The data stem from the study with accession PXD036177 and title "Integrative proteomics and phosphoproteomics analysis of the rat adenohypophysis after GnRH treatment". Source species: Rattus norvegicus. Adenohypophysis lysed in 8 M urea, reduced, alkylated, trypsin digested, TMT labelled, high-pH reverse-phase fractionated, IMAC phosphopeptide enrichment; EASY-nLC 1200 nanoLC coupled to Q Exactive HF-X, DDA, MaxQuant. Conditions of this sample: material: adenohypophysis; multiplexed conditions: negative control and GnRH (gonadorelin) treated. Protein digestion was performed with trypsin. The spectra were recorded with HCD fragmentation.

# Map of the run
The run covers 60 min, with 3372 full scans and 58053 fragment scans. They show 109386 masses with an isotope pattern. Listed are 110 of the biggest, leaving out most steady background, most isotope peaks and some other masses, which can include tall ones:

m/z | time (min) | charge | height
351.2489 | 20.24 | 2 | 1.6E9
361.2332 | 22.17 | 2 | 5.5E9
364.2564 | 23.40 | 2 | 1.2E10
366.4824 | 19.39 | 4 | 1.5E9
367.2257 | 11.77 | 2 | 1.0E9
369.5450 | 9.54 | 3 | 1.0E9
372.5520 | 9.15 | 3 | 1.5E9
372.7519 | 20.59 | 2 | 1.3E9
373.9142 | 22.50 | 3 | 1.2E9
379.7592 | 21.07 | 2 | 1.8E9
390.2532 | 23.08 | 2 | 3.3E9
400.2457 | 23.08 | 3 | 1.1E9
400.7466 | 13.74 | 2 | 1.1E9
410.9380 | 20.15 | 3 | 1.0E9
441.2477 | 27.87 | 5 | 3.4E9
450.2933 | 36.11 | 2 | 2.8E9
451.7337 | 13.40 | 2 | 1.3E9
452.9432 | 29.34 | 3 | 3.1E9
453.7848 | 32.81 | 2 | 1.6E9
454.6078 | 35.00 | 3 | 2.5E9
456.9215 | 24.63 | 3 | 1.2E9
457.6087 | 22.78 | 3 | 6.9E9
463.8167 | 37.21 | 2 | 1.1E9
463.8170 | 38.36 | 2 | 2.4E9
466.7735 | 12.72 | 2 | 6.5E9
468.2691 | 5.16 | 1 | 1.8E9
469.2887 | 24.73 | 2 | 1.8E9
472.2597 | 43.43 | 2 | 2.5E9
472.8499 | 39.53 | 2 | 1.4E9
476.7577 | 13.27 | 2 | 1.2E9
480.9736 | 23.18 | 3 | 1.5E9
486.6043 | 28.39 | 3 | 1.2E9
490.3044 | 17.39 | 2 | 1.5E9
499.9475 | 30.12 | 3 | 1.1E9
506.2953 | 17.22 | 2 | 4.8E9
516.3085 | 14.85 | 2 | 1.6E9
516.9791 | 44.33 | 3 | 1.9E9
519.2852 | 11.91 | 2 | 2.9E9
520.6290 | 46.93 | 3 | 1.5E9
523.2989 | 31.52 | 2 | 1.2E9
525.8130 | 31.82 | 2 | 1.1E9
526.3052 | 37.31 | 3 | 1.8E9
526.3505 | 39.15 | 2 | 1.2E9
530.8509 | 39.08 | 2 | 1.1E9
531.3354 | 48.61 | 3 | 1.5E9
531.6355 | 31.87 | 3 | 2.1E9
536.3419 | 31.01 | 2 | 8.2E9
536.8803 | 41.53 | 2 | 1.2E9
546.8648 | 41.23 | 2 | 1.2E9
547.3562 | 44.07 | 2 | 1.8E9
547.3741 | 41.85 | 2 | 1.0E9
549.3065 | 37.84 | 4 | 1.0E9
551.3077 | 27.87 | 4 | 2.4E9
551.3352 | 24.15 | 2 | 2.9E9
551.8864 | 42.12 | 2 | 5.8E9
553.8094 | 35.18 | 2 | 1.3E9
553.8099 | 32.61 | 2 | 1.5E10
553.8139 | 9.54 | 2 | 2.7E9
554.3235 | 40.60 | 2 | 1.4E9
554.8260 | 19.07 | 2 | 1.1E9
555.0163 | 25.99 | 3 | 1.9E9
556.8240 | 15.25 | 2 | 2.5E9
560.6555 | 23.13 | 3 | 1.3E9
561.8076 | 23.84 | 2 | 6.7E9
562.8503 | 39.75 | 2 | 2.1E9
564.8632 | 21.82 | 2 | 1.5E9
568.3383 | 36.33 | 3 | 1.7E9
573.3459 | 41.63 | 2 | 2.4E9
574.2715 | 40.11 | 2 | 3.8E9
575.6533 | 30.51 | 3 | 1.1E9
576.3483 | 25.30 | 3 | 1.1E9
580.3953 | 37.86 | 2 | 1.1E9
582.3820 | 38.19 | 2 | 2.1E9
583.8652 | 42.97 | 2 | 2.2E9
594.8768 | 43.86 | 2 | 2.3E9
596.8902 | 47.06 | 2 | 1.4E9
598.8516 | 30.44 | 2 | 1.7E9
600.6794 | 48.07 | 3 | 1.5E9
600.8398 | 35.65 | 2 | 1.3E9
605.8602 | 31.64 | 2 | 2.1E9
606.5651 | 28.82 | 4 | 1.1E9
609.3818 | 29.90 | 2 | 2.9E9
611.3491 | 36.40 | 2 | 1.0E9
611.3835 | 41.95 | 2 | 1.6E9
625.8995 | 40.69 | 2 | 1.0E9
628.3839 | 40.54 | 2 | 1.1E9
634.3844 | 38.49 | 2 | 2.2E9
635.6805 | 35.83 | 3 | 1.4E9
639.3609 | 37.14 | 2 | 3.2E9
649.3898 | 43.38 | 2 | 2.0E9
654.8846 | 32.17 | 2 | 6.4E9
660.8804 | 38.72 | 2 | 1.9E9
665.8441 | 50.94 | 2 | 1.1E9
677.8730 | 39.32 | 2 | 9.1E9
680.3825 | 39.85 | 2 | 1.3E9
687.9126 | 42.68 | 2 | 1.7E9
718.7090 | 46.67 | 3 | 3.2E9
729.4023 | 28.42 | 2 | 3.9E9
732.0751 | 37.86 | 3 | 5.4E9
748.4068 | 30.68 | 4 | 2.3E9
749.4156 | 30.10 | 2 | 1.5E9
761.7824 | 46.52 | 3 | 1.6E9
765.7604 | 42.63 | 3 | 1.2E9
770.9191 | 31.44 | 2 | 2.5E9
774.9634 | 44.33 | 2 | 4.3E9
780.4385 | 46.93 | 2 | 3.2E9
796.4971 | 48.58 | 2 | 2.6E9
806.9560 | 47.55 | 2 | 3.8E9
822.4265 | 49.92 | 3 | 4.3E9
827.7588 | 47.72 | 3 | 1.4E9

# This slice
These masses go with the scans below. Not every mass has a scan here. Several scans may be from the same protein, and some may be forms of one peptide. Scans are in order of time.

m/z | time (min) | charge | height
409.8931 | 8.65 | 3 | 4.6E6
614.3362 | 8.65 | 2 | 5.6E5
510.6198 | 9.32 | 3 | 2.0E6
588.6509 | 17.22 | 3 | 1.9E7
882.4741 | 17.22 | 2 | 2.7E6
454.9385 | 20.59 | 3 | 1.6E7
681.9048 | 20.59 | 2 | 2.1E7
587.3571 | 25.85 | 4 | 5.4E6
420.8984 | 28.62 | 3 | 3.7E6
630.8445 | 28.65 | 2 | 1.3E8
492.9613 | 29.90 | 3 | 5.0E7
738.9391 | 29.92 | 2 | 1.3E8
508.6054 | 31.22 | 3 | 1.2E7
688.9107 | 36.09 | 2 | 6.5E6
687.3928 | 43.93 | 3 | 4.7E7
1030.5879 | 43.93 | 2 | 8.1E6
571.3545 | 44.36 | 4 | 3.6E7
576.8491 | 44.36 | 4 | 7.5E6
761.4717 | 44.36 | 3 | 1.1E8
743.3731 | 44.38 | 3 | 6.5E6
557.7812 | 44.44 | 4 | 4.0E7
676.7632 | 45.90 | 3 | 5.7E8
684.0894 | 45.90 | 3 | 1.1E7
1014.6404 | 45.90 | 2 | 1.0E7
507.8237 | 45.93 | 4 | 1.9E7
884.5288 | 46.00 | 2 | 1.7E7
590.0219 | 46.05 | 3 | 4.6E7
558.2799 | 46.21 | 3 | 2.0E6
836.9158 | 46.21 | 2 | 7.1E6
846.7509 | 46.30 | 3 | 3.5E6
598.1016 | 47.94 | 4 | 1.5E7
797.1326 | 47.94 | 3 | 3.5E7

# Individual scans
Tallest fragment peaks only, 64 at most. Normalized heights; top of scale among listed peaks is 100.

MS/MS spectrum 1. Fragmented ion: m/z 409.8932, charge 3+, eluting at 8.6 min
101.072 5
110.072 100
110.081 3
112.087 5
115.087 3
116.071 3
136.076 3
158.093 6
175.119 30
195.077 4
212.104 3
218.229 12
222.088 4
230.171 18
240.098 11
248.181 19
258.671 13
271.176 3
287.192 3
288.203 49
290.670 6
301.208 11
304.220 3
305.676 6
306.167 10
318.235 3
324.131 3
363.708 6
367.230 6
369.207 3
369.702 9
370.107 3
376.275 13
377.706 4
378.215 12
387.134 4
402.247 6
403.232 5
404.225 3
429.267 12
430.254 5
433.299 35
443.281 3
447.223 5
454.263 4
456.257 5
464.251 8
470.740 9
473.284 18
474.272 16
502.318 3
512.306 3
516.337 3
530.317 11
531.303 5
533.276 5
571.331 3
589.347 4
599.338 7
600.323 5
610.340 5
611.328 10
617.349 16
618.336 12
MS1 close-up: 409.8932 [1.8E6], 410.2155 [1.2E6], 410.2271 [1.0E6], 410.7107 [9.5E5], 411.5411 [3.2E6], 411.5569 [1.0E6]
Matches:
1. [TMT6plex]-AQTSHAN[Deamidated]LR [firm, 99%]
Protein: Ribosome-binding protein 1 (Rrbp1, F1M853)
Annotated peaks: 101.072 immonium Q | 110.072 immonium H | 112.087 immonium R-NH3 | 158.093 y1-NH3 | 175.119 y1 | 230.171 tag ion | 271.176 y2-NH3 | 288.203 y2 | 301.208 b1 | 306.167 y5++ | 324.131 internal HAN[Deamidated] | 377.706 b5++ | 403.232 y3 | 404.225 precursor-NH3+++ | 429.267 b2 | 456.257 y4-H2O | 470.740 b7++ | 474.272 y4 | 502.318 a3 | 512.306 b3-H2O | 530.317 b3 | 599.338 b4-H2O | 600.323 b4-NH3 | 611.328 y5 | 617.349 b4

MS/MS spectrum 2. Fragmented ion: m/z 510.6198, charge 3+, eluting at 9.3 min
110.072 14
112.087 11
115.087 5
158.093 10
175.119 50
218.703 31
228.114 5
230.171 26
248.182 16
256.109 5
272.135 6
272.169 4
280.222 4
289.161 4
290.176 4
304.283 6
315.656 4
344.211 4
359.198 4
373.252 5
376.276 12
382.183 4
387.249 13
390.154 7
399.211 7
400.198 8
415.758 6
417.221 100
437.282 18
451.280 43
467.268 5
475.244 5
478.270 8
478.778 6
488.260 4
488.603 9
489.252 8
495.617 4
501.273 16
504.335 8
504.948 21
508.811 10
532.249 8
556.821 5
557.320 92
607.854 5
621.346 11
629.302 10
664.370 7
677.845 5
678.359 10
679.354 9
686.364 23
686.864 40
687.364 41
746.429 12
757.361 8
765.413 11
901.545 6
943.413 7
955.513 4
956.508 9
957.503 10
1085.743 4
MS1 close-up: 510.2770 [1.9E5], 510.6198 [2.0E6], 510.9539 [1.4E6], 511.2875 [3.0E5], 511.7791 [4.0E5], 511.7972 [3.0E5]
Matches:
1. [TMT6plex]-K[TMT6plex]GEGAPN[Deamidated]QNR [firm, 99%]
Protein: Ribosome-binding protein 1 (Rrbp1, F1M853)
Annotated peaks: 112.087 immonium R-NH3 | 158.093 y1-NH3 | 175.119 y1 | 230.171 tag ion | 272.135 y2-NH3 | 289.161 y2 | 387.249 b3++ | 399.211 y3-H2O | 400.198 y3-NH3 | 415.758 b4++ | 417.221 y3 | 451.280 b5++ | 504.948 precursor-NH3+++ | 532.249 y4 | 557.320 b7++ | 621.346 b8++ | 629.302 y5 | 678.359 b9++ | 757.361 y7 | 901.545 b5 | 943.413 y9

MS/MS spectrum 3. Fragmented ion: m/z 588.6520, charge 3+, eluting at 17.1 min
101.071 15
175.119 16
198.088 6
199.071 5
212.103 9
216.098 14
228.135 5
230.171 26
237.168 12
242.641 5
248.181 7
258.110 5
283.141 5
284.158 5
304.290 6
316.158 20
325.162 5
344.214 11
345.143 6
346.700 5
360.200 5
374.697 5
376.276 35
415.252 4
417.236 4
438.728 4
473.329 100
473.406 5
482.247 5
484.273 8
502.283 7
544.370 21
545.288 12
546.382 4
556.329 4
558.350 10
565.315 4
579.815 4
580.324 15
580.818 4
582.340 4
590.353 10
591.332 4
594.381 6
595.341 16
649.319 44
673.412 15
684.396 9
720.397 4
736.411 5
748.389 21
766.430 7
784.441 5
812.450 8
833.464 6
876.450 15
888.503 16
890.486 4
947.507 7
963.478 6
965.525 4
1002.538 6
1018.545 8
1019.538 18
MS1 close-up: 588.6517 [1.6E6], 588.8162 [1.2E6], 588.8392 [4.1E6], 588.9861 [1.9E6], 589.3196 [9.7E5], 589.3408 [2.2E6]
Matches:
1. [TMT6plex]-NASM[Oxidation]VQSQEAPK[TMT6plex] [firm, 99%]
Protein: Ribosome-binding protein 1 (Rrbp1, F1M853)
Annotated peaks: 101.071 immonium Q | 198.088 internal QS-H2O | 216.098 internal QS | 228.135 internal VQ | 230.171 tag ion | 237.168 y2++ | 258.110 internal QE | 344.214 b1 | 345.143 internal SQE | 376.276 y1 | 415.252 b2 | 473.329 y2 | 484.273 b3-H2O | 502.283 b3 | 544.370 y3 | 649.319 b4 | 673.412 y4 | 720.397 a5 | 748.389 b5 | 784.441 y5-NH3 | 812.450 b6-CH4SO | 876.450 b6 | 888.503 y6 | 963.478 b7
Probable second peptide in the scan: [TMT6plex]-GGPPGPPVNR (2+, m/z 588.84): 175.119 y1 | 582.340 y5 | 595.341 b5 | 736.411 y7 | 833.464 y8 | 890.486 y9

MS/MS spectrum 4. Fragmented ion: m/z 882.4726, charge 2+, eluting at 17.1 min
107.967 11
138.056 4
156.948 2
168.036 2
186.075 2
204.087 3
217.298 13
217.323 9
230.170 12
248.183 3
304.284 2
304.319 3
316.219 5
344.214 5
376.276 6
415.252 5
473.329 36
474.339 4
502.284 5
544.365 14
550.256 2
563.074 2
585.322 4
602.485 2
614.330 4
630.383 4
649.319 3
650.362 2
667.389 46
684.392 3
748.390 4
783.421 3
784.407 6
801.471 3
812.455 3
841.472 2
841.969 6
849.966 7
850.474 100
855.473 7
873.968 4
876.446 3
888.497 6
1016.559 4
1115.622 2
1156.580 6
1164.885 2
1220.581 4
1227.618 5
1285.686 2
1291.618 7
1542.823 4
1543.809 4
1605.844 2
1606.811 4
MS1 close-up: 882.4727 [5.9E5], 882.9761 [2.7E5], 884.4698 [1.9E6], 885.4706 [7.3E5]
Same neutral mass as scan 3, at another charge and at about the same time. Shared peaks include that scan's b3, b4, b5, b6, y1, y2, y3 and y6.
Matches:
1. [TMT6plex]-NASM[Oxidation]VQSQEAPK[TMT6plex] [firm, 99%]
Protein: Ribosome-binding protein 1 (Rrbp1, F1M853)
Annotated peaks: 230.170 tag ion | 316.219 a1 | 344.214 b1 | 376.276 y1 | 415.252 b2 | 473.329 y2 | 502.284 b3 | 544.365 y3 | 585.322 b4-CH4SO | 649.319 b4 | 684.392 b5-CH4SO | 748.390 b5 | 801.471 y5 | 850.474 precursor-CH4SO++ | 873.968 precursor-NH3++ | 876.446 b6 | 888.497 y6 | 1016.559 y7 | 1115.622 y8 | 1156.580 b9-CH4SO | 1220.581 b9 | 1227.618 b10-CH4SO | 1291.618 b10

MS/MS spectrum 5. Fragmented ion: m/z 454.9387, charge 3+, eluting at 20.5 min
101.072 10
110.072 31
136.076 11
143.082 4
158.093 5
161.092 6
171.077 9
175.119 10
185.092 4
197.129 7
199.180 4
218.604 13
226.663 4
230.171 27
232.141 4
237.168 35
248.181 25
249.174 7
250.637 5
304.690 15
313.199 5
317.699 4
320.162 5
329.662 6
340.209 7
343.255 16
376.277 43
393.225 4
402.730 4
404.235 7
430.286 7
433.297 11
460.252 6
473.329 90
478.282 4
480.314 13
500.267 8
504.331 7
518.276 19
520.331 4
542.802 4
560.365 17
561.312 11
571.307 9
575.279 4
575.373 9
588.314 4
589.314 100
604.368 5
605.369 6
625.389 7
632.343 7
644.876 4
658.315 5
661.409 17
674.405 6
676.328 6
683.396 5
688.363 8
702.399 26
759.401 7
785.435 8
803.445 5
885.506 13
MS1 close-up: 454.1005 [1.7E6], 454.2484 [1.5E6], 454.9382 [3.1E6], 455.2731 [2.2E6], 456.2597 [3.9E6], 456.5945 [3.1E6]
Matches:
1. [TMT6plex]-NSSAITSPK[TMT6plex] [firm, 99%]
Protein: Calcium/calmodulin-dependent protein kinase type II subunit beta (Camk2b, P08413)
Annotated peaks: 185.092 internal SP | 230.171 tag ion | 237.168 y2++ | 376.277 y1 | 473.329 y2 | 500.267 b3-H2O | 518.276 b3 | 560.365 y3 | 571.307 b4-H2O | 589.314 b4 | 661.409 y4 | 674.405 a5 | 702.399 b5 | 785.435 b6-H2O | 803.445 b6

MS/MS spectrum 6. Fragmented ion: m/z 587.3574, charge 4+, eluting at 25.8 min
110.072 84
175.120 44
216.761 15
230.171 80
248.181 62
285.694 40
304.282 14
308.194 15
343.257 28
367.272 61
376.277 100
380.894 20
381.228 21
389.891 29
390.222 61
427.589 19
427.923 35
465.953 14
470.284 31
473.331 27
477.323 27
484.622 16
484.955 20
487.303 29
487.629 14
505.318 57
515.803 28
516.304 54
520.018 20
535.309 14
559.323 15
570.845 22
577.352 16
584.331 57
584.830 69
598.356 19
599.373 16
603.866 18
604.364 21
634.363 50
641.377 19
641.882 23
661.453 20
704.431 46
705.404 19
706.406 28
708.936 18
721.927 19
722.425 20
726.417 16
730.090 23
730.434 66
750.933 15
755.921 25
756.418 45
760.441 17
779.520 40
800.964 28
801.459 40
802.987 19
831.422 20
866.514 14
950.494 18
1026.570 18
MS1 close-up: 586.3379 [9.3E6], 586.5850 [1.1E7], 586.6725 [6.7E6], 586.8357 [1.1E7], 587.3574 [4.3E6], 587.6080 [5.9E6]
Matches:
1. [TMT6plex]-QTRPVQPVAPRPEALTK[TMT6plex] [good, 90%]
Protein: Guanine nucleotide exchange factor DBS (Mcf2l, Q63406)
Annotated peaks: 230.171 tag ion | 308.194 b3++ | 376.277 y1 | 470.284 b6++ | 477.323 y2 | 487.303 b11+++ | 570.845 y8++ | 598.356 b3-NH3 | 603.866 b9++ | 604.364 b9++ 13C | 661.453 y4 | 704.431 y11++ | 721.927 b11-NH3++ | 722.425 b11-NH3++ 13C | 730.434 b11++ | 866.514 y14++

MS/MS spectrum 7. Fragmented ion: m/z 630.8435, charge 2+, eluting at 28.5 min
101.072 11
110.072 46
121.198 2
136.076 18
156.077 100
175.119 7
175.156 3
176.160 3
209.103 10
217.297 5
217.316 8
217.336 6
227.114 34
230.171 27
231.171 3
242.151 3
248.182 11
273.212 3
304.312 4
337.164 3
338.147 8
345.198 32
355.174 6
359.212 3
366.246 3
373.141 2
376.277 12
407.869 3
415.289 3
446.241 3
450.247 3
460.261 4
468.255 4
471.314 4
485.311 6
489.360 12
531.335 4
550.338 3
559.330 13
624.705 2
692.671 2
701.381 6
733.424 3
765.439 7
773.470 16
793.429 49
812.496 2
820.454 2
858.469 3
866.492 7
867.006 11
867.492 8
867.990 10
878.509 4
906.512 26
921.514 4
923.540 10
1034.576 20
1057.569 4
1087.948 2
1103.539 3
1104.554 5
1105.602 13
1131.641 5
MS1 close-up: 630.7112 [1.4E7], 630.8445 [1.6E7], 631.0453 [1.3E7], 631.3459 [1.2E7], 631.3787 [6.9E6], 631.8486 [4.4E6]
Matches:
1. [TMT6plex]-ETVAYLQAH [firm, 99%]
Protein: Rho GTPase activating protein 1 (Arhgap1, A0A0G2JYR5)
Annotated peaks: 101.072 immonium Q | 110.072 immonium H | 136.076 immonium Y | 156.077 y1 | 209.103 y2-H2O | 227.114 y2 | 230.171 tag ion | 242.151 internal LQ | 337.164 y3-H2O | 338.147 y3-NH3 | 355.174 y3 | 359.212 b1 | 450.247 y4-H2O | 460.261 b2 | 468.255 y4 | 531.335 a3 | 559.330 b3 | 765.439 a5 | 793.429 b5 | 906.512 b6 | 1034.576 b7 | 1105.602 b8

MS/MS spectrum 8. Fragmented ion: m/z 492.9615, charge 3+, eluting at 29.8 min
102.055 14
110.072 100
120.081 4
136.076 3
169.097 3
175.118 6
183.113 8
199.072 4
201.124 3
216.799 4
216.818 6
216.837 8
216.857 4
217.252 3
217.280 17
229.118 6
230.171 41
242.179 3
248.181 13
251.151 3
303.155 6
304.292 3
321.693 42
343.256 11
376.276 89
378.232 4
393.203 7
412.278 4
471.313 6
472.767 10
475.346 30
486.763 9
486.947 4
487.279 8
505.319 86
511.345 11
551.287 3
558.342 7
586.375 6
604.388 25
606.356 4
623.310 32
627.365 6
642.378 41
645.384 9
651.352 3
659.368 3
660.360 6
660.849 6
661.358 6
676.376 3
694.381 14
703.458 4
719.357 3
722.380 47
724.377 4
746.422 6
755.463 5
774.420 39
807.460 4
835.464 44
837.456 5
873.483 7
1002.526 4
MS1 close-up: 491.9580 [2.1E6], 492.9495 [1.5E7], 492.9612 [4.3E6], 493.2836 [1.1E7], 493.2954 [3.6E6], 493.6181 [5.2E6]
Matches:
1. [TMT6plex]-LQSSEVEVK[TMT6plex] [firm, 99%]
Protein: Ribosome-binding protein 1 (Rrbp1, F1M853)
Annotated peaks: 102.055 immonium E | 230.171 tag ion | 343.256 b1 | 376.276 y1 | 471.313 b2 | 475.346 y2 | 487.279 precursor-NH3+++ | 558.342 b3 | 586.375 y3-H2O | 604.388 y3 | 627.365 b4-H2O | 645.384 b4 | 703.458 y4 | 746.422 a5 | 774.420 b5 | 873.483 b6 | 1002.526 b7

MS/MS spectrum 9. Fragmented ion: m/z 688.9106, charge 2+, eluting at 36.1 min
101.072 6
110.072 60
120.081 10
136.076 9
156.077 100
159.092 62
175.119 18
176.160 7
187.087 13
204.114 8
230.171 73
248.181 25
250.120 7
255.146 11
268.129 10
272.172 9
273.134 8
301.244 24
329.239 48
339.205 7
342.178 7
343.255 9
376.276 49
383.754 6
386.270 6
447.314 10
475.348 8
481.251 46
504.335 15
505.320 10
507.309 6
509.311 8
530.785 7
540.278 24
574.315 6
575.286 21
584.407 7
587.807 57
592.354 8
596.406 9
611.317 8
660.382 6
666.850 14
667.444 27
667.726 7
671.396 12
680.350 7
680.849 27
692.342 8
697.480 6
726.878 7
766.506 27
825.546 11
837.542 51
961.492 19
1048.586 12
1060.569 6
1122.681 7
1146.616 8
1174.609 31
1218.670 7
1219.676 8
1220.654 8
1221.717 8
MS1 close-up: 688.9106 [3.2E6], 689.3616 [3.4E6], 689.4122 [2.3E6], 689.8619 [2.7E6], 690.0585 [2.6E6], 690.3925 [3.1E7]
Matches:
1. [TMT6plex]-VPAVAVAPTSVH [firm, 99%]
Protein: Ribosome-binding protein 1 (Rrbp1, F1M853)
Annotated peaks: 110.072 immonium H | 156.077 y1 | 230.171 tag ion | 255.146 y2 | 301.244 a1 | 329.239 b1 | 339.205 internal PAVA | 342.178 y3 | 509.311 internal PAVAVA | 540.278 y5 | 611.317 y6 | 766.506 b6 | 837.542 b7 | 1048.586 y11 | 1122.681 b10

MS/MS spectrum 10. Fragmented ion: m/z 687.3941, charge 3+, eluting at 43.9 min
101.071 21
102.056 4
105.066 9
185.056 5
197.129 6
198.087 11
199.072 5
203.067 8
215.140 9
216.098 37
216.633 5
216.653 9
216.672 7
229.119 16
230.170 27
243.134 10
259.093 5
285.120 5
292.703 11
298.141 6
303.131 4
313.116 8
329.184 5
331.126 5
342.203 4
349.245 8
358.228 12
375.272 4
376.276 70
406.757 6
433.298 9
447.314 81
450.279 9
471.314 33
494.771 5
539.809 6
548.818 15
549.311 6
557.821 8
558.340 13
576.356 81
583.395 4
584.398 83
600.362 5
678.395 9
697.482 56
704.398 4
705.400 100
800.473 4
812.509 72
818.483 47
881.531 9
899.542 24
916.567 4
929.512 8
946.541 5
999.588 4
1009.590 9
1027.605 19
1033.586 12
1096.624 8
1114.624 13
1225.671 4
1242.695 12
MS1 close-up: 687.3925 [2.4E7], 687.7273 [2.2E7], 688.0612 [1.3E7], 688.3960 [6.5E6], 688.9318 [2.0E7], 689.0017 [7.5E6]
Matches:
1. [TMT6plex]-QLLLDSQSQLEEAK[TMT6plex] [firm, 99%]
Protein: Ribosome-binding protein 1 (Rrbp1, F1M853)
Annotated peaks: 101.071 immonium Q | 102.056 immonium E | 185.056 internal DS-H2O | 198.087 internal SQ-H2O | 203.067 internal DS | 215.140 internal LE-CO | 216.098 internal SQ | 229.119 internal LD | 230.170 tag ion | 243.134 internal LE | 259.093 internal EE | 285.120 internal SQS-H2O | 303.131 internal SQS | 313.116 internal DSQ-H2O | 329.184 internal SQL | 331.126 internal DSQ | 342.203 internal LLD | 358.228 b1 | 376.276 y1 | 447.314 y2 | 471.314 b2 | 558.340 y3-H2O | 576.356 y3 | 584.398 b3 | 697.482 b4 | 705.400 y4 | 800.473 y5-H2O | 812.509 b5 | 818.483 y5 | 881.531 b6-H2O | 899.542 b6 | 929.512 y6-NH3 | 946.541 y6 | 1009.590 b7-H2O | 1027.605 b7 | 1096.624 b8-H2O | 1114.624 b8 | 1225.671 b9-NH3 | 1242.695 b9

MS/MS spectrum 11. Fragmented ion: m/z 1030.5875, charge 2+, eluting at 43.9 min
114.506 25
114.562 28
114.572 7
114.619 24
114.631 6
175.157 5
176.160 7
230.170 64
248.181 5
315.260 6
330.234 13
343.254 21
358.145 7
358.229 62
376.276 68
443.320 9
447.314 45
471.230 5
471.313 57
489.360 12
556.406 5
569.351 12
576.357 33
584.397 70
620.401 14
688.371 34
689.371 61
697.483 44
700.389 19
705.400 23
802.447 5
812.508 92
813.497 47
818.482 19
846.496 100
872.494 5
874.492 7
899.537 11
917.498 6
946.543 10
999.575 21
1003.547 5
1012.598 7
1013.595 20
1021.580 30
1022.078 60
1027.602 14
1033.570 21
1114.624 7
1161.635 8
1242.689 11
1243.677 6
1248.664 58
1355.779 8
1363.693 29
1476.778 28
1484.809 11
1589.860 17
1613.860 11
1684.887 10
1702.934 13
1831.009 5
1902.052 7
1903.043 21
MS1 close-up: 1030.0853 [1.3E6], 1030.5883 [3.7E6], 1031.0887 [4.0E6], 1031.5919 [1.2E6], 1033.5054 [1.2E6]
The same neutral mass as scan 10, in a different charge state and at about the same time. Shared peaks include scan 10's b8, b9, y1, y2, y3, y4, y5 and y6.
Matches:
1. [TMT6plex]-QLLLDSQSQLEEAK[TMT6plex] [firm, 99%]
Protein: Ribosome-binding protein 1 (Rrbp1, F1M853)
Annotated peaks: 230.170 tag ion | 330.234 a1 | 358.229 b1 | 376.276 y1 | 443.320 a2 | 447.314 y2 | 471.313 b2 | 556.406 a3 | 576.357 y3 | 584.397 b3 | 688.371 y4-NH3 | 697.483 b4 | 705.400 y4 | 812.508 b5 | 818.482 y5 | 899.537 b6 | 946.543 y6 | 1021.580 precursor-H2O++ | 1022.078 precursor-NH3++ | 1027.602 b7 | 1033.570 y7 | 1114.624 b8 | 1161.635 y8 | 1242.689 b9 | 1248.664 y9 | 1355.779 b10 | 1363.693 y10 | 1476.778 y11 | 1484.809 b11 | 1589.860 y12 | 1613.860 b12 | 1684.887 b13 | 1702.934 y13

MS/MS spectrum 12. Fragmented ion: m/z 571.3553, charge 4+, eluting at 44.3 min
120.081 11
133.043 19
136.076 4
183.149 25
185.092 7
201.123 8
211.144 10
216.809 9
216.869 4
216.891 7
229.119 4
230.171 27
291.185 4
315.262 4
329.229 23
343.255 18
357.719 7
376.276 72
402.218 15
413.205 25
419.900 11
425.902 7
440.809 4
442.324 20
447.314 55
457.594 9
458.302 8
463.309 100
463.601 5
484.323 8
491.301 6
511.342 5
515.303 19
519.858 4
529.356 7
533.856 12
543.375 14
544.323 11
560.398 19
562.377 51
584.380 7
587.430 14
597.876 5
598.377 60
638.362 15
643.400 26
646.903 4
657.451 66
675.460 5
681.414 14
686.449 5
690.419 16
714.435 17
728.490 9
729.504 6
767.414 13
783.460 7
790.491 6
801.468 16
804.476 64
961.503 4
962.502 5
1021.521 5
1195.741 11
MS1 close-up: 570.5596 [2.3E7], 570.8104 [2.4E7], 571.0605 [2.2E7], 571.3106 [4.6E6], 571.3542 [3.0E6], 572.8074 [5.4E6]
Matches:
1. [TMT6plex]-K[TMT6plex]PPVSVEPSLDIVSK[TMT6plex] [firm, 99%]
Protein: Ribosome-binding protein 1 (Rrbp1, F1M853)
Annotated peaks: 185.092 internal PS | 201.123 internal SL | 229.119 internal VE | 230.171 tag ion | 329.229 y4-H2O++ | 376.276 y1 | 413.205 internal SVEP | 440.809 b4++ | 463.309 y2 | 484.323 b5++ | 533.856 b6++ | 562.377 y3 | 587.430 b1 | 598.377 b7++ | 646.903 b8++ | 657.451 y4-H2O | 675.460 y4 | 681.414 b9-H2O++ | 690.419 b9++ | 790.491 y5 | 804.476 b11++ | 1195.741 b7

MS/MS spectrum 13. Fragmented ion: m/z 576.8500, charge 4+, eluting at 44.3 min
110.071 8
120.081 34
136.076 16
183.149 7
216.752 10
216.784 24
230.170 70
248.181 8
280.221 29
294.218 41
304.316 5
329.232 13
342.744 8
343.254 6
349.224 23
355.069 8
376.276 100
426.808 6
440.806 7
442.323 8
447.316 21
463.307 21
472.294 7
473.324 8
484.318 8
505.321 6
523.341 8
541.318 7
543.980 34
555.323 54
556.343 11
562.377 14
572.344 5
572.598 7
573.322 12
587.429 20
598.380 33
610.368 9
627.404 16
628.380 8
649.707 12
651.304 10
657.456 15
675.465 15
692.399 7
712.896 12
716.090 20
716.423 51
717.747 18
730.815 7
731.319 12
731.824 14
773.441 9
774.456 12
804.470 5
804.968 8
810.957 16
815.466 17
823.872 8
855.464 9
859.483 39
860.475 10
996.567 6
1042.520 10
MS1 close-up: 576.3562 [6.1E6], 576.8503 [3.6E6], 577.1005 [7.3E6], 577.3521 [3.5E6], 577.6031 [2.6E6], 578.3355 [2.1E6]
Compared with scan 12, this peptide measures about 21.98 Da heavier. Recurring here: scan 12's b1, b4++, b5++, b7++, y1, y2, y3 and y4. Moved by the same mass, divided by the ion's charge: scan 12's b11++ to 815.466.
Matches:
1. [TMT6plex]-K[TMT6plex]PPVSVEPSLDIVSK[TMT6plex] with a sodium ion in place of a proton (+21.982 Da); the site is not settled [good, 90%]
Protein: Ribosome-binding protein 1 (Rrbp1, F1M853)
Annotated peaks: 230.170 tag ion | 294.218 b1++ | 329.232 y4-H2O++ | 342.744 b2++ | 376.276 y1 | 440.806 b4++ | 463.307 y2 | 484.318 b5++ | 555.323 y8++ | 562.377 y3 | 572.344 precursor-H2O++++ | 572.598 precursor-NH3++++ | 587.429 b1 | 598.380 b7++ | 657.456 y4-H2O | 675.465 y4 | 712.896 y11++ | 810.957 y13++ | 815.466 b11++ | 859.483 y14++

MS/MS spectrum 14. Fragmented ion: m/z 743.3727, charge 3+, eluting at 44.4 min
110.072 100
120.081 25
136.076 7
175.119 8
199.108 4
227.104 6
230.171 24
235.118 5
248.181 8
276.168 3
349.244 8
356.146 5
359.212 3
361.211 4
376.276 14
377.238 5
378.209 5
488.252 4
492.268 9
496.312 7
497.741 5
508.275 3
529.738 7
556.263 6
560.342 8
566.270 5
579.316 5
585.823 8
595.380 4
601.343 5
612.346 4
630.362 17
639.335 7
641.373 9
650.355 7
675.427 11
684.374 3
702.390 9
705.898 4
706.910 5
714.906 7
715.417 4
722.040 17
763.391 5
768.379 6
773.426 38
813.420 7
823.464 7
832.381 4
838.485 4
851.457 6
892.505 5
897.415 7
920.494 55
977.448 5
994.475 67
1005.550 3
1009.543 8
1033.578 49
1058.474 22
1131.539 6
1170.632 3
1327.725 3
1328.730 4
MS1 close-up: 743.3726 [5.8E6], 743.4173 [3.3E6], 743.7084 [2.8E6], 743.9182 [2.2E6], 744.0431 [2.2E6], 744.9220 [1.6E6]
Matches:
1. [TMT6plex]-EELTAFLHPEEFPHM[Oxidation]R [firm, 99%]
Protein: Reticulocalbin-3 (Rcn3, I6L9G5)
Annotated peaks: 110.072 immonium H | 120.081 immonium F | 175.119 y1 | 199.108 internal PE-CO | 227.104 internal PE | 230.171 tag ion | 235.118 internal HP | 356.146 internal PEE | 359.212 b1 | 488.252 b2 | 492.268 y4-CH4SO | 497.741 y8-CH4SO++ | 529.738 y8++ | 556.263 y4 | 585.823 b8++ | 601.343 b3 | 639.335 y5-CH4SO | 684.374 b4-H2O | 702.390 b4 | 722.040 precursor-CH4SO+++ | 763.391 b11++ | 768.379 y6-CH4SO | 773.426 b5 | 832.381 y6 | 892.505 a6 | 920.494 b6 | 994.475 y8-CH4SO | 1033.578 b7 | 1058.474 y8 | 1131.539 y9-CH4SO | 1170.632 b8

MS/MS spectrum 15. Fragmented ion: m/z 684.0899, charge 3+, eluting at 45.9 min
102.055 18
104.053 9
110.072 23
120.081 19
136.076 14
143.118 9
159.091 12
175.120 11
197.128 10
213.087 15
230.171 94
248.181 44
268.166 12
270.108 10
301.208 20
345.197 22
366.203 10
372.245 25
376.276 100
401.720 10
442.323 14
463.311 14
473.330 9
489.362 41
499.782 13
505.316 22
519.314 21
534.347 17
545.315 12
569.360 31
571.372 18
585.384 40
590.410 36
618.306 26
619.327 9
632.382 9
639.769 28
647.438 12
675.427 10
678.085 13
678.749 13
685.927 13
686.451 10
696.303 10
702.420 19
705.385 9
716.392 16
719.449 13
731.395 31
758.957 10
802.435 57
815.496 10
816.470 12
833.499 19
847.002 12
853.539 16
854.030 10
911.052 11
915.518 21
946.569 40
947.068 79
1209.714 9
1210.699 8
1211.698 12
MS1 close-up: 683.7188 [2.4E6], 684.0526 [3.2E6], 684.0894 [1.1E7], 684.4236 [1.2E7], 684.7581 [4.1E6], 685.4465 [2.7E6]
Matches:
1. [TMT6plex]-DLK[TMT6plex]PENLLLASK[TMT6plex] and a sodium ion in place of a proton (+21.982 Da), position not fixed by the fragments [tentative, 40%]
2. other [tentative, 60%]
Protein: Calcium/calmodulin-dependent protein kinase type II subunit beta (Camk2b, P08413) (or a close relative), if the peptide is right
Annotated peaks: 230.171 tag ion | 345.197 b1 | 372.245 y5-NH3++ | 376.276 y1 | 463.311 y2 | 534.347 y3 | 569.360 y11+++ | 647.438 y4 | 678.085 precursor-H2O+++ | 702.420 b8++ | 758.957 b9++ | 853.539 y11++

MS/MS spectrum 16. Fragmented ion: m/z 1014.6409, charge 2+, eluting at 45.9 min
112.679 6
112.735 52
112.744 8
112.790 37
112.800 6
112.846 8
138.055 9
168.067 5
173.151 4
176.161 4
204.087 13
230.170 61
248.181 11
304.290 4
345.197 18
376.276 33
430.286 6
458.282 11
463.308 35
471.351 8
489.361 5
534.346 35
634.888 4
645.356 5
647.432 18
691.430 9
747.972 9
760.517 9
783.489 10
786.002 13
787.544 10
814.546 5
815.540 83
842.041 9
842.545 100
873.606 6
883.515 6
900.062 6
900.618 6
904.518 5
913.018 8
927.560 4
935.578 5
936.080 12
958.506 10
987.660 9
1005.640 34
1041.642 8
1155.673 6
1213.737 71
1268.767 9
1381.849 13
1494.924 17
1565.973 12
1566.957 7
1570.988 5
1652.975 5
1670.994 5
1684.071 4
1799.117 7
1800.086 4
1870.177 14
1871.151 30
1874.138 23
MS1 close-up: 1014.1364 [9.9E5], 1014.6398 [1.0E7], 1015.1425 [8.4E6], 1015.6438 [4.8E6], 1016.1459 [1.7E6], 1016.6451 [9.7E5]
Matches:
1. [TMT6plex]-DLK[TMT6plex]PENLLLASK[TMT6plex] [firm, 99%]
Protein: Calcium/calmodulin-dependent protein kinase type II subunit beta (Camk2b, P08413) (or a close relative)
Annotated peaks: 230.170 tag ion | 345.197 b1 | 376.276 y1 | 430.286 a2 | 458.282 b2 | 463.308 y2 | 471.351 internal LK[TMT6plex] | 534.346 y3 | 634.888 b7++ | 647.432 y4 | 691.430 b8++ | 747.972 b9++ | 760.517 y5 | 783.489 b10++ | 786.002 y10++ | 787.544 a3 | 815.540 b3 | 842.545 y11++ | 873.606 y6 | 1005.640 precursor-H2O++ | 1041.642 b5 | 1155.673 b6 | 1213.737 y9 | 1268.767 b7 | 1381.849 b8 | 1494.924 b9 | 1565.973 b10 | 1570.988 y10 | 1684.071 y11

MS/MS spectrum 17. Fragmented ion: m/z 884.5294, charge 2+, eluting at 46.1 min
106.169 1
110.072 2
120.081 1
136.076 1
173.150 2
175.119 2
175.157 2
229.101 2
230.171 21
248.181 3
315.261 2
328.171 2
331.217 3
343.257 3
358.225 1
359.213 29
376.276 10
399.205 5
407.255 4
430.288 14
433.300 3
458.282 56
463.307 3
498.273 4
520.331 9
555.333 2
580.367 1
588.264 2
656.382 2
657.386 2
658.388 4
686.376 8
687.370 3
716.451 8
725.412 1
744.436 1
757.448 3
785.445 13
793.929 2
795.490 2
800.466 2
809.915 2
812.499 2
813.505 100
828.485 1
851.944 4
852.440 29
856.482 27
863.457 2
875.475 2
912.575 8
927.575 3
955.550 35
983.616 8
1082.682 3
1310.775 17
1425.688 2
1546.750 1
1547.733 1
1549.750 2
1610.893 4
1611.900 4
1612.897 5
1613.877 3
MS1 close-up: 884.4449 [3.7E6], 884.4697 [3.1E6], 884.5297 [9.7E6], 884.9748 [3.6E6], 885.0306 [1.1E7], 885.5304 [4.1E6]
Matches:
1. [TMT6plex]-EVPMVAVPPVGSK[TMT6plex] [firm, 99%]
Protein: Ribosome-binding protein 1 (Rrbp1, F1M853)
Annotated peaks: 229.101 internal PM | 230.171 tag ion | 328.171 internal VPM | 331.217 a1 | 359.213 b1 | 376.276 y1 | 399.205 internal PMVA | 407.255 y6++ | 430.288 a2 | 458.282 b2 | 463.307 y2 | 498.273 internal PMVAV | 520.331 y3 | 555.333 b3 | 686.376 b4 | 716.451 y5 | 757.448 a5 | 785.445 b5 | 795.490 y6-H2O | 813.505 y6 | 828.485 a6 | 856.482 b6 | 912.575 y7 | 955.550 b7 | 983.616 y8 | 1082.682 y9 | 1310.775 y11

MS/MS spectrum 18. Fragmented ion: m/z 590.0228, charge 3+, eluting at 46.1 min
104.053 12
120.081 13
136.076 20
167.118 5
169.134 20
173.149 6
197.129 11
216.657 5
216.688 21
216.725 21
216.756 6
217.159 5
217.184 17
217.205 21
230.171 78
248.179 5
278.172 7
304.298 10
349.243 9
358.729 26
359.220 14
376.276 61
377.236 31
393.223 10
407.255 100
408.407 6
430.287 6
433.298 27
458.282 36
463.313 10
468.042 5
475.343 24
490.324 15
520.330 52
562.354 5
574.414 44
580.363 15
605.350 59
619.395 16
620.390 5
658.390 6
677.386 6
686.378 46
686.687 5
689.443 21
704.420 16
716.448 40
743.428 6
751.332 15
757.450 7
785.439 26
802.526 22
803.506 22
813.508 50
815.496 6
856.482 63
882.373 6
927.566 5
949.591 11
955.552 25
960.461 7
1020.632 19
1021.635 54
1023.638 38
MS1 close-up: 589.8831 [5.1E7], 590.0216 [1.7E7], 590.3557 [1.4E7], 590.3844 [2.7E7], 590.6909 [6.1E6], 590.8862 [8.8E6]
Same neutral mass as scan 17, at another charge and at about the same time. Recurring here: scan 17's b6, b7, y1, y2, y3, y5, y6 and y6++.
Matches:
1. [TMT6plex]-EVPMVAVPPVGSK[TMT6plex] [firm, 99%]
Protein: Ribosome-binding protein 1 (Rrbp1, F1M853)
Annotated peaks: 104.053 immonium M | 169.134 internal VP-CO | 197.129 internal VP | 230.171 tag ion | 358.729 y5++ | 376.276 y1 | 407.255 y6++ | 430.287 a2 | 458.282 b2 | 463.313 y2 | 520.330 y3 | 619.395 y4 | 686.378 b4 | 716.448 y5 | 757.450 a5 | 785.439 b5 | 813.508 y6 | 856.482 b6 | 955.552 b7

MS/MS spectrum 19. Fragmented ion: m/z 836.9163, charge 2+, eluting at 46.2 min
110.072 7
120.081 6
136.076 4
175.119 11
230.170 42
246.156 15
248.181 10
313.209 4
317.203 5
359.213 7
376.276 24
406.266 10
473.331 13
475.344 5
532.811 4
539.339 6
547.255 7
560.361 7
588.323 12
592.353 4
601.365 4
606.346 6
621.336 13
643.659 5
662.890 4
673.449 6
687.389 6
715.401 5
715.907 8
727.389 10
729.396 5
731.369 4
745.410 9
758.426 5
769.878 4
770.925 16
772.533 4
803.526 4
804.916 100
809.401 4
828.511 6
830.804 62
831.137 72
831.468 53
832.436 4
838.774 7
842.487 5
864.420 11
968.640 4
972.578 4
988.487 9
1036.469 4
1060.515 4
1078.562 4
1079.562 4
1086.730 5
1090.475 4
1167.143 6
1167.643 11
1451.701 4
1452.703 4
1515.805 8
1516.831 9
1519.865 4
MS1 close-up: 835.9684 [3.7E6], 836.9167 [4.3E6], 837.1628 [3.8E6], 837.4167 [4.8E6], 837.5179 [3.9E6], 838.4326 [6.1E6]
Matches:
1. [TMT6plex]-M[Oxidation]FLGDAGDVFEAR [good, 90%]
Protein: Nucleoporin p58/p45 (Nup58, P70581)
Annotated peaks: 120.081 immonium F | 175.119 y1 | 230.170 tag ion | 246.156 y2 | 621.336 y5 | 745.410 b5-CH4SO | 804.916 precursor-CH4SO++ | 809.401 b5 | 864.420 y8 | 1036.469 y10

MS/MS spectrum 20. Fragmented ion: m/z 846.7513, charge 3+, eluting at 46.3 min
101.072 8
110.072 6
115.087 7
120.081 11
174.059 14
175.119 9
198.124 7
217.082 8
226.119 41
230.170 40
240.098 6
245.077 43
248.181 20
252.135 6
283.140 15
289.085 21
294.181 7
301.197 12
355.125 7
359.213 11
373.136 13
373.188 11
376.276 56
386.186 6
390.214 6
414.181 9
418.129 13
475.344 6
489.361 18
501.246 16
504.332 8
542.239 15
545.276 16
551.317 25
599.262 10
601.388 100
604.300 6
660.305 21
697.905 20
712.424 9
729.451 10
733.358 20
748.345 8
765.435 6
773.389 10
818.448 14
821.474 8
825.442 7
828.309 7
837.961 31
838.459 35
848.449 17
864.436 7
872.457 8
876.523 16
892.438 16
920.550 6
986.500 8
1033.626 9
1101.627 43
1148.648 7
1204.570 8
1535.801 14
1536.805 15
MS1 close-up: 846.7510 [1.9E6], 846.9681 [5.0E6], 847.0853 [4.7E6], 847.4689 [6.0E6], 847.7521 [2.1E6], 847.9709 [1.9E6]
Matches:
1. [Acetyl]-MDEQPQGMQGPPVPQFQPQK[TMT6plex] [firm, 99%]
Protein: Serine/threonine-protein kinase Nek7 (Nek7, D3ZBE5)
Annotated peaks: 101.072 immonium Q | 120.081 immonium F | 174.059 b1 | 230.170 tag ion | 252.135 internal GPP | 283.140 internal PQG | 289.085 b2 | 294.181 internal PPV | 301.197 y3++ | 355.125 internal DEQ-H2O | 373.136 internal DEQ | 373.188 internal PQF | 376.276 y1 | 414.181 internal PQGM | 418.129 b3 | 501.246 internal PQFQ | 504.332 y2 | 542.239 internal PQGMQ | 551.317 y7++ | 599.262 internal PQGMQG | 601.388 y3 | 697.905 y10++ | 712.424 y4-NH3 | 729.451 y4 | 876.523 y5 | 1101.627 y7

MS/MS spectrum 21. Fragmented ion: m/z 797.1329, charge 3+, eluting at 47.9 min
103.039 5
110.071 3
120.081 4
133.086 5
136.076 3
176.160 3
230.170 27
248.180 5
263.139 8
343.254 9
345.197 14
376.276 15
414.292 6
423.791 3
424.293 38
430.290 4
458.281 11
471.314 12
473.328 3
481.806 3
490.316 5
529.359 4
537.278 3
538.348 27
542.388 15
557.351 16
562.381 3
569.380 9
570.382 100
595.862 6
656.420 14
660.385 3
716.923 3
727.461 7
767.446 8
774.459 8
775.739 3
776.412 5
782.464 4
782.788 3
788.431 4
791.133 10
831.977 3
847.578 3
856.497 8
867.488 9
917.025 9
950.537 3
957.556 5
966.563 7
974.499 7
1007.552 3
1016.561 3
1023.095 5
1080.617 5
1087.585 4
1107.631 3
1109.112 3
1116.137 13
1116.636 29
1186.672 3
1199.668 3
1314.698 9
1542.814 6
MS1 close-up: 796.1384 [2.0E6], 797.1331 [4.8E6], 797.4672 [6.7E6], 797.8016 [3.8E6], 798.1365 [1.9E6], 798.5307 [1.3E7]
Matches:
1. [TMT6plex]-DIVVAETLEDLDK[TMT6plex]NK[TMT6plex] [firm, 99%]
Protein: Reticulocalbin-3 (Rcn3, I6L9G5)
Annotated peaks: 230.170 tag ion | 345.197 b1 | 376.276 y1 | 424.293 y3++ | 430.290 a2 | 458.281 b2 | 481.806 y4++ | 490.316 y2 | 529.359 a3 | 538.348 y5++ | 557.351 b3 | 595.862 y6++ | 656.420 b4 | 660.385 y7++ | 716.923 y8++ | 727.461 b5 | 767.446 y9++ | 791.133 precursor-H2O+++ | 831.977 y10++ | 847.578 y3 | 856.497 b6 | 867.488 y11++ | 917.025 y12++ | 950.537 b13++ | 957.556 b7 | 966.563 y13++ | 1007.552 b14++ | 1023.095 y14++ | 1199.668 b9 | 1314.698 b10 | 1542.814 b12

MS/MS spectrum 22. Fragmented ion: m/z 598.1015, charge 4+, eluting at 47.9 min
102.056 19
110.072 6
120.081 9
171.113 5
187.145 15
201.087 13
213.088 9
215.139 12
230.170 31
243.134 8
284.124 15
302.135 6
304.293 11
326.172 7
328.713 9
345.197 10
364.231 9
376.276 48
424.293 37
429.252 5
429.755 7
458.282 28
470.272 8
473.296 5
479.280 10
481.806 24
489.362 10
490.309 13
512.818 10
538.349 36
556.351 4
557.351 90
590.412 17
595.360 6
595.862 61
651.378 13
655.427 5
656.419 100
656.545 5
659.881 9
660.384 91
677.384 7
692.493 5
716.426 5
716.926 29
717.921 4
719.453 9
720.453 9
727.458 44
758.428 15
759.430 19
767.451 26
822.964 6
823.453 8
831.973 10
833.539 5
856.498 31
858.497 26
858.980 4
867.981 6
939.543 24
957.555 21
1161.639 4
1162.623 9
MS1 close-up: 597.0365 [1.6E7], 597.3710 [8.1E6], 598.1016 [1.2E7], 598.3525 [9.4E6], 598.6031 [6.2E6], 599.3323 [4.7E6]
The same neutral mass as scan 21, at another charge and at about the same time. Recurring here: scan 21's y3++, y4++, y5++, y6++, y7++, y8++, y9++ and y10++.
Matches:
1. [TMT6plex]-DIVVAETLEDLDK[TMT6plex]NK[TMT6plex] [firm, 99%]
Protein: Reticulocalbin-3 (Rcn3, I6L9G5)
Annotated peaks: 102.056 immonium E | 171.113 internal VA | 187.145 internal TL-CO | 201.087 internal AE | 215.139 internal TL | 230.170 tag ion | 243.134 internal LE | 284.124 internal AET-H2O | 302.135 internal AET | 345.197 b1 | 376.276 y1 | 424.293 y3++ | 458.282 b2 | 473.296 y2-NH3 | 481.806 y4++ | 538.349 y5++ | 557.351 b3 | 595.862 y6++ | 651.378 y7-H2O++ | 656.419 b4 | 660.384 y7++ | 716.926 y8++ | 727.458 b5 | 767.451 y9++ | 822.964 y10-H2O++ | 823.453 y10-NH3++ | 831.973 y10++ | 856.498 b6 | 858.980 y11-NH3++ | 939.543 b7-H2O | 957.555 b7

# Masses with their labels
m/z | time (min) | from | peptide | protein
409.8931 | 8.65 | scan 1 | [TMT6plex]-AQTSHAN[Deamidated]LR | Rrbp1
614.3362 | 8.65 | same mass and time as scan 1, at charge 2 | [TMT6plex]-AQTSHAN[Deamidated]LR | Rrbp1
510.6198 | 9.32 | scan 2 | [TMT6plex]-K[TMT6plex]GEGAPN[Deamidated]QNR | Rrbp1
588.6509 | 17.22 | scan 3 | [TMT6plex]-NASM[Oxidation]VQSQEAPK[TMT6plex] | Rrbp1
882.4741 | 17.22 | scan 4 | [TMT6plex]-NASM[Oxidation]VQSQEAPK[TMT6plex] | Rrbp1
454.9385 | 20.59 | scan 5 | [TMT6plex]-NSSAITSPK[TMT6plex] | Camk2b
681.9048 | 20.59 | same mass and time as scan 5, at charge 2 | [TMT6plex]-NSSAITSPK[TMT6plex] | Camk2b
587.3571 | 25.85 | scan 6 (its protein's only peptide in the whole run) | [TMT6plex]-QTRPVQPVAPRPEALTK[TMT6plex] | Mcf2l (rests on one peptide)
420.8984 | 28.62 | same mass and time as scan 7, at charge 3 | [TMT6plex]-ETVAYLQAH | Arhgap1
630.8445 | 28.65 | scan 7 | [TMT6plex]-ETVAYLQAH | Arhgap1
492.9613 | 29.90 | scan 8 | [TMT6plex]-LQSSEVEVK[TMT6plex] | Rrbp1
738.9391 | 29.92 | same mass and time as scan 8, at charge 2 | [TMT6plex]-LQSSEVEVK[TMT6plex] | Rrbp1
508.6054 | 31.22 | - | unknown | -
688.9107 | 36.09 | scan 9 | [TMT6plex]-VPAVAVAPTSVH | Rrbp1
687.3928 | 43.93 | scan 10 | [TMT6plex]-QLLLDSQSQLEEAK[TMT6plex] | Rrbp1
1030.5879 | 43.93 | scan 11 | [TMT6plex]-QLLLDSQSQLEEAK[TMT6plex] | Rrbp1
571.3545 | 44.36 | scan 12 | [TMT6plex]-K[TMT6plex]PPVSVEPSLDIVSK[TMT6plex] | Rrbp1
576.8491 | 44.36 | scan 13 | [TMT6plex]-K[TMT6plex]PPVSVEPSLDIVSK[TMT6plex] with a sodium ion in place of a proton (+21.982 Da); the site is not settled | Rrbp1
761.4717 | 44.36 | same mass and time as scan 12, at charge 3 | [TMT6plex]-K[TMT6plex]PPVSVEPSLDIVSK[TMT6plex] | Rrbp1
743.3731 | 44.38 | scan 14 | [TMT6plex]-EELTAFLHPEEFPHM[Oxidation]R | Rcn3
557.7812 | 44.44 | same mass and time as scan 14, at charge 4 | [TMT6plex]-EELTAFLHPEEFPHM[Oxidation]R | Rcn3
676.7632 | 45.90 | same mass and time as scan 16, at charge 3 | [TMT6plex]-DLK[TMT6plex]PENLLLASK[TMT6plex] | Camk2b (or a close relative)
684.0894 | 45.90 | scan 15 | [TMT6plex]-DLK[TMT6plex]PENLLLASK[TMT6plex] with a sodium ion in place of a proton (+21.982 Da); the site is not settled (only a guess) | Camk2b (or a close relative), if the peptide is right
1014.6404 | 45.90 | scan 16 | [TMT6plex]-DLK[TMT6plex]PENLLLASK[TMT6plex] | Camk2b (or a close relative)
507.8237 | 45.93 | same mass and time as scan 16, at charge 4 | [TMT6plex]-DLK[TMT6plex]PENLLLASK[TMT6plex] | Camk2b (or a close relative)
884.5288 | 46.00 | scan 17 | [TMT6plex]-EVPMVAVPPVGSK[TMT6plex] | Rrbp1
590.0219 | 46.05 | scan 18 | [TMT6plex]-EVPMVAVPPVGSK[TMT6plex] | Rrbp1
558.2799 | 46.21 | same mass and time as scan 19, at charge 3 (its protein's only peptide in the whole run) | [TMT6plex]-M[Oxidation]FLGDAGDVFEAR | Nup58 (rests on one peptide)
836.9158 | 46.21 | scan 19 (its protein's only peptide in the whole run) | [TMT6plex]-M[Oxidation]FLGDAGDVFEAR | Nup58 (rests on one peptide)
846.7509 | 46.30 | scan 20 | [Acetyl]-MDEQPQGMQGPPVPQFQPQK[TMT6plex] | Nek7
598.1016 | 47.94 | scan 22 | [TMT6plex]-DIVVAETLEDLDK[TMT6plex]NK[TMT6plex] | Rcn3
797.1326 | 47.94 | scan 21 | [TMT6plex]-DIVVAETLEDLDK[TMT6plex]NK[TMT6plex] | Rcn3

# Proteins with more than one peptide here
- Scans 1, 2, 3, 4, 8, 9, 10, 11, 12, 13, 17 and 18: 8 peptides of Ribosome-binding protein 1 (Rrbp1, F1M853). These scans cover residues 102-113, 176-188, 581-590, 661-672, 944-952, 972-980, 1146-1160 and 1275-1288 of its 1453 residues.
- Scans 5 and 16: 2 peptides of Calcium/calmodulin-dependent protein kinase type II subunit beta (Camk2b, P08413). These scans cover residues 136-147 and 361-369 of its 542 residues. 1 of the peptides could also come from a close relative. Scan 15 may belong here too.
- Scans 14, 21 and 22: 2 peptides of Reticulocalbin-3 (Rcn3, I6L9G5). These scans cover residues 186-216 of its 328 residues.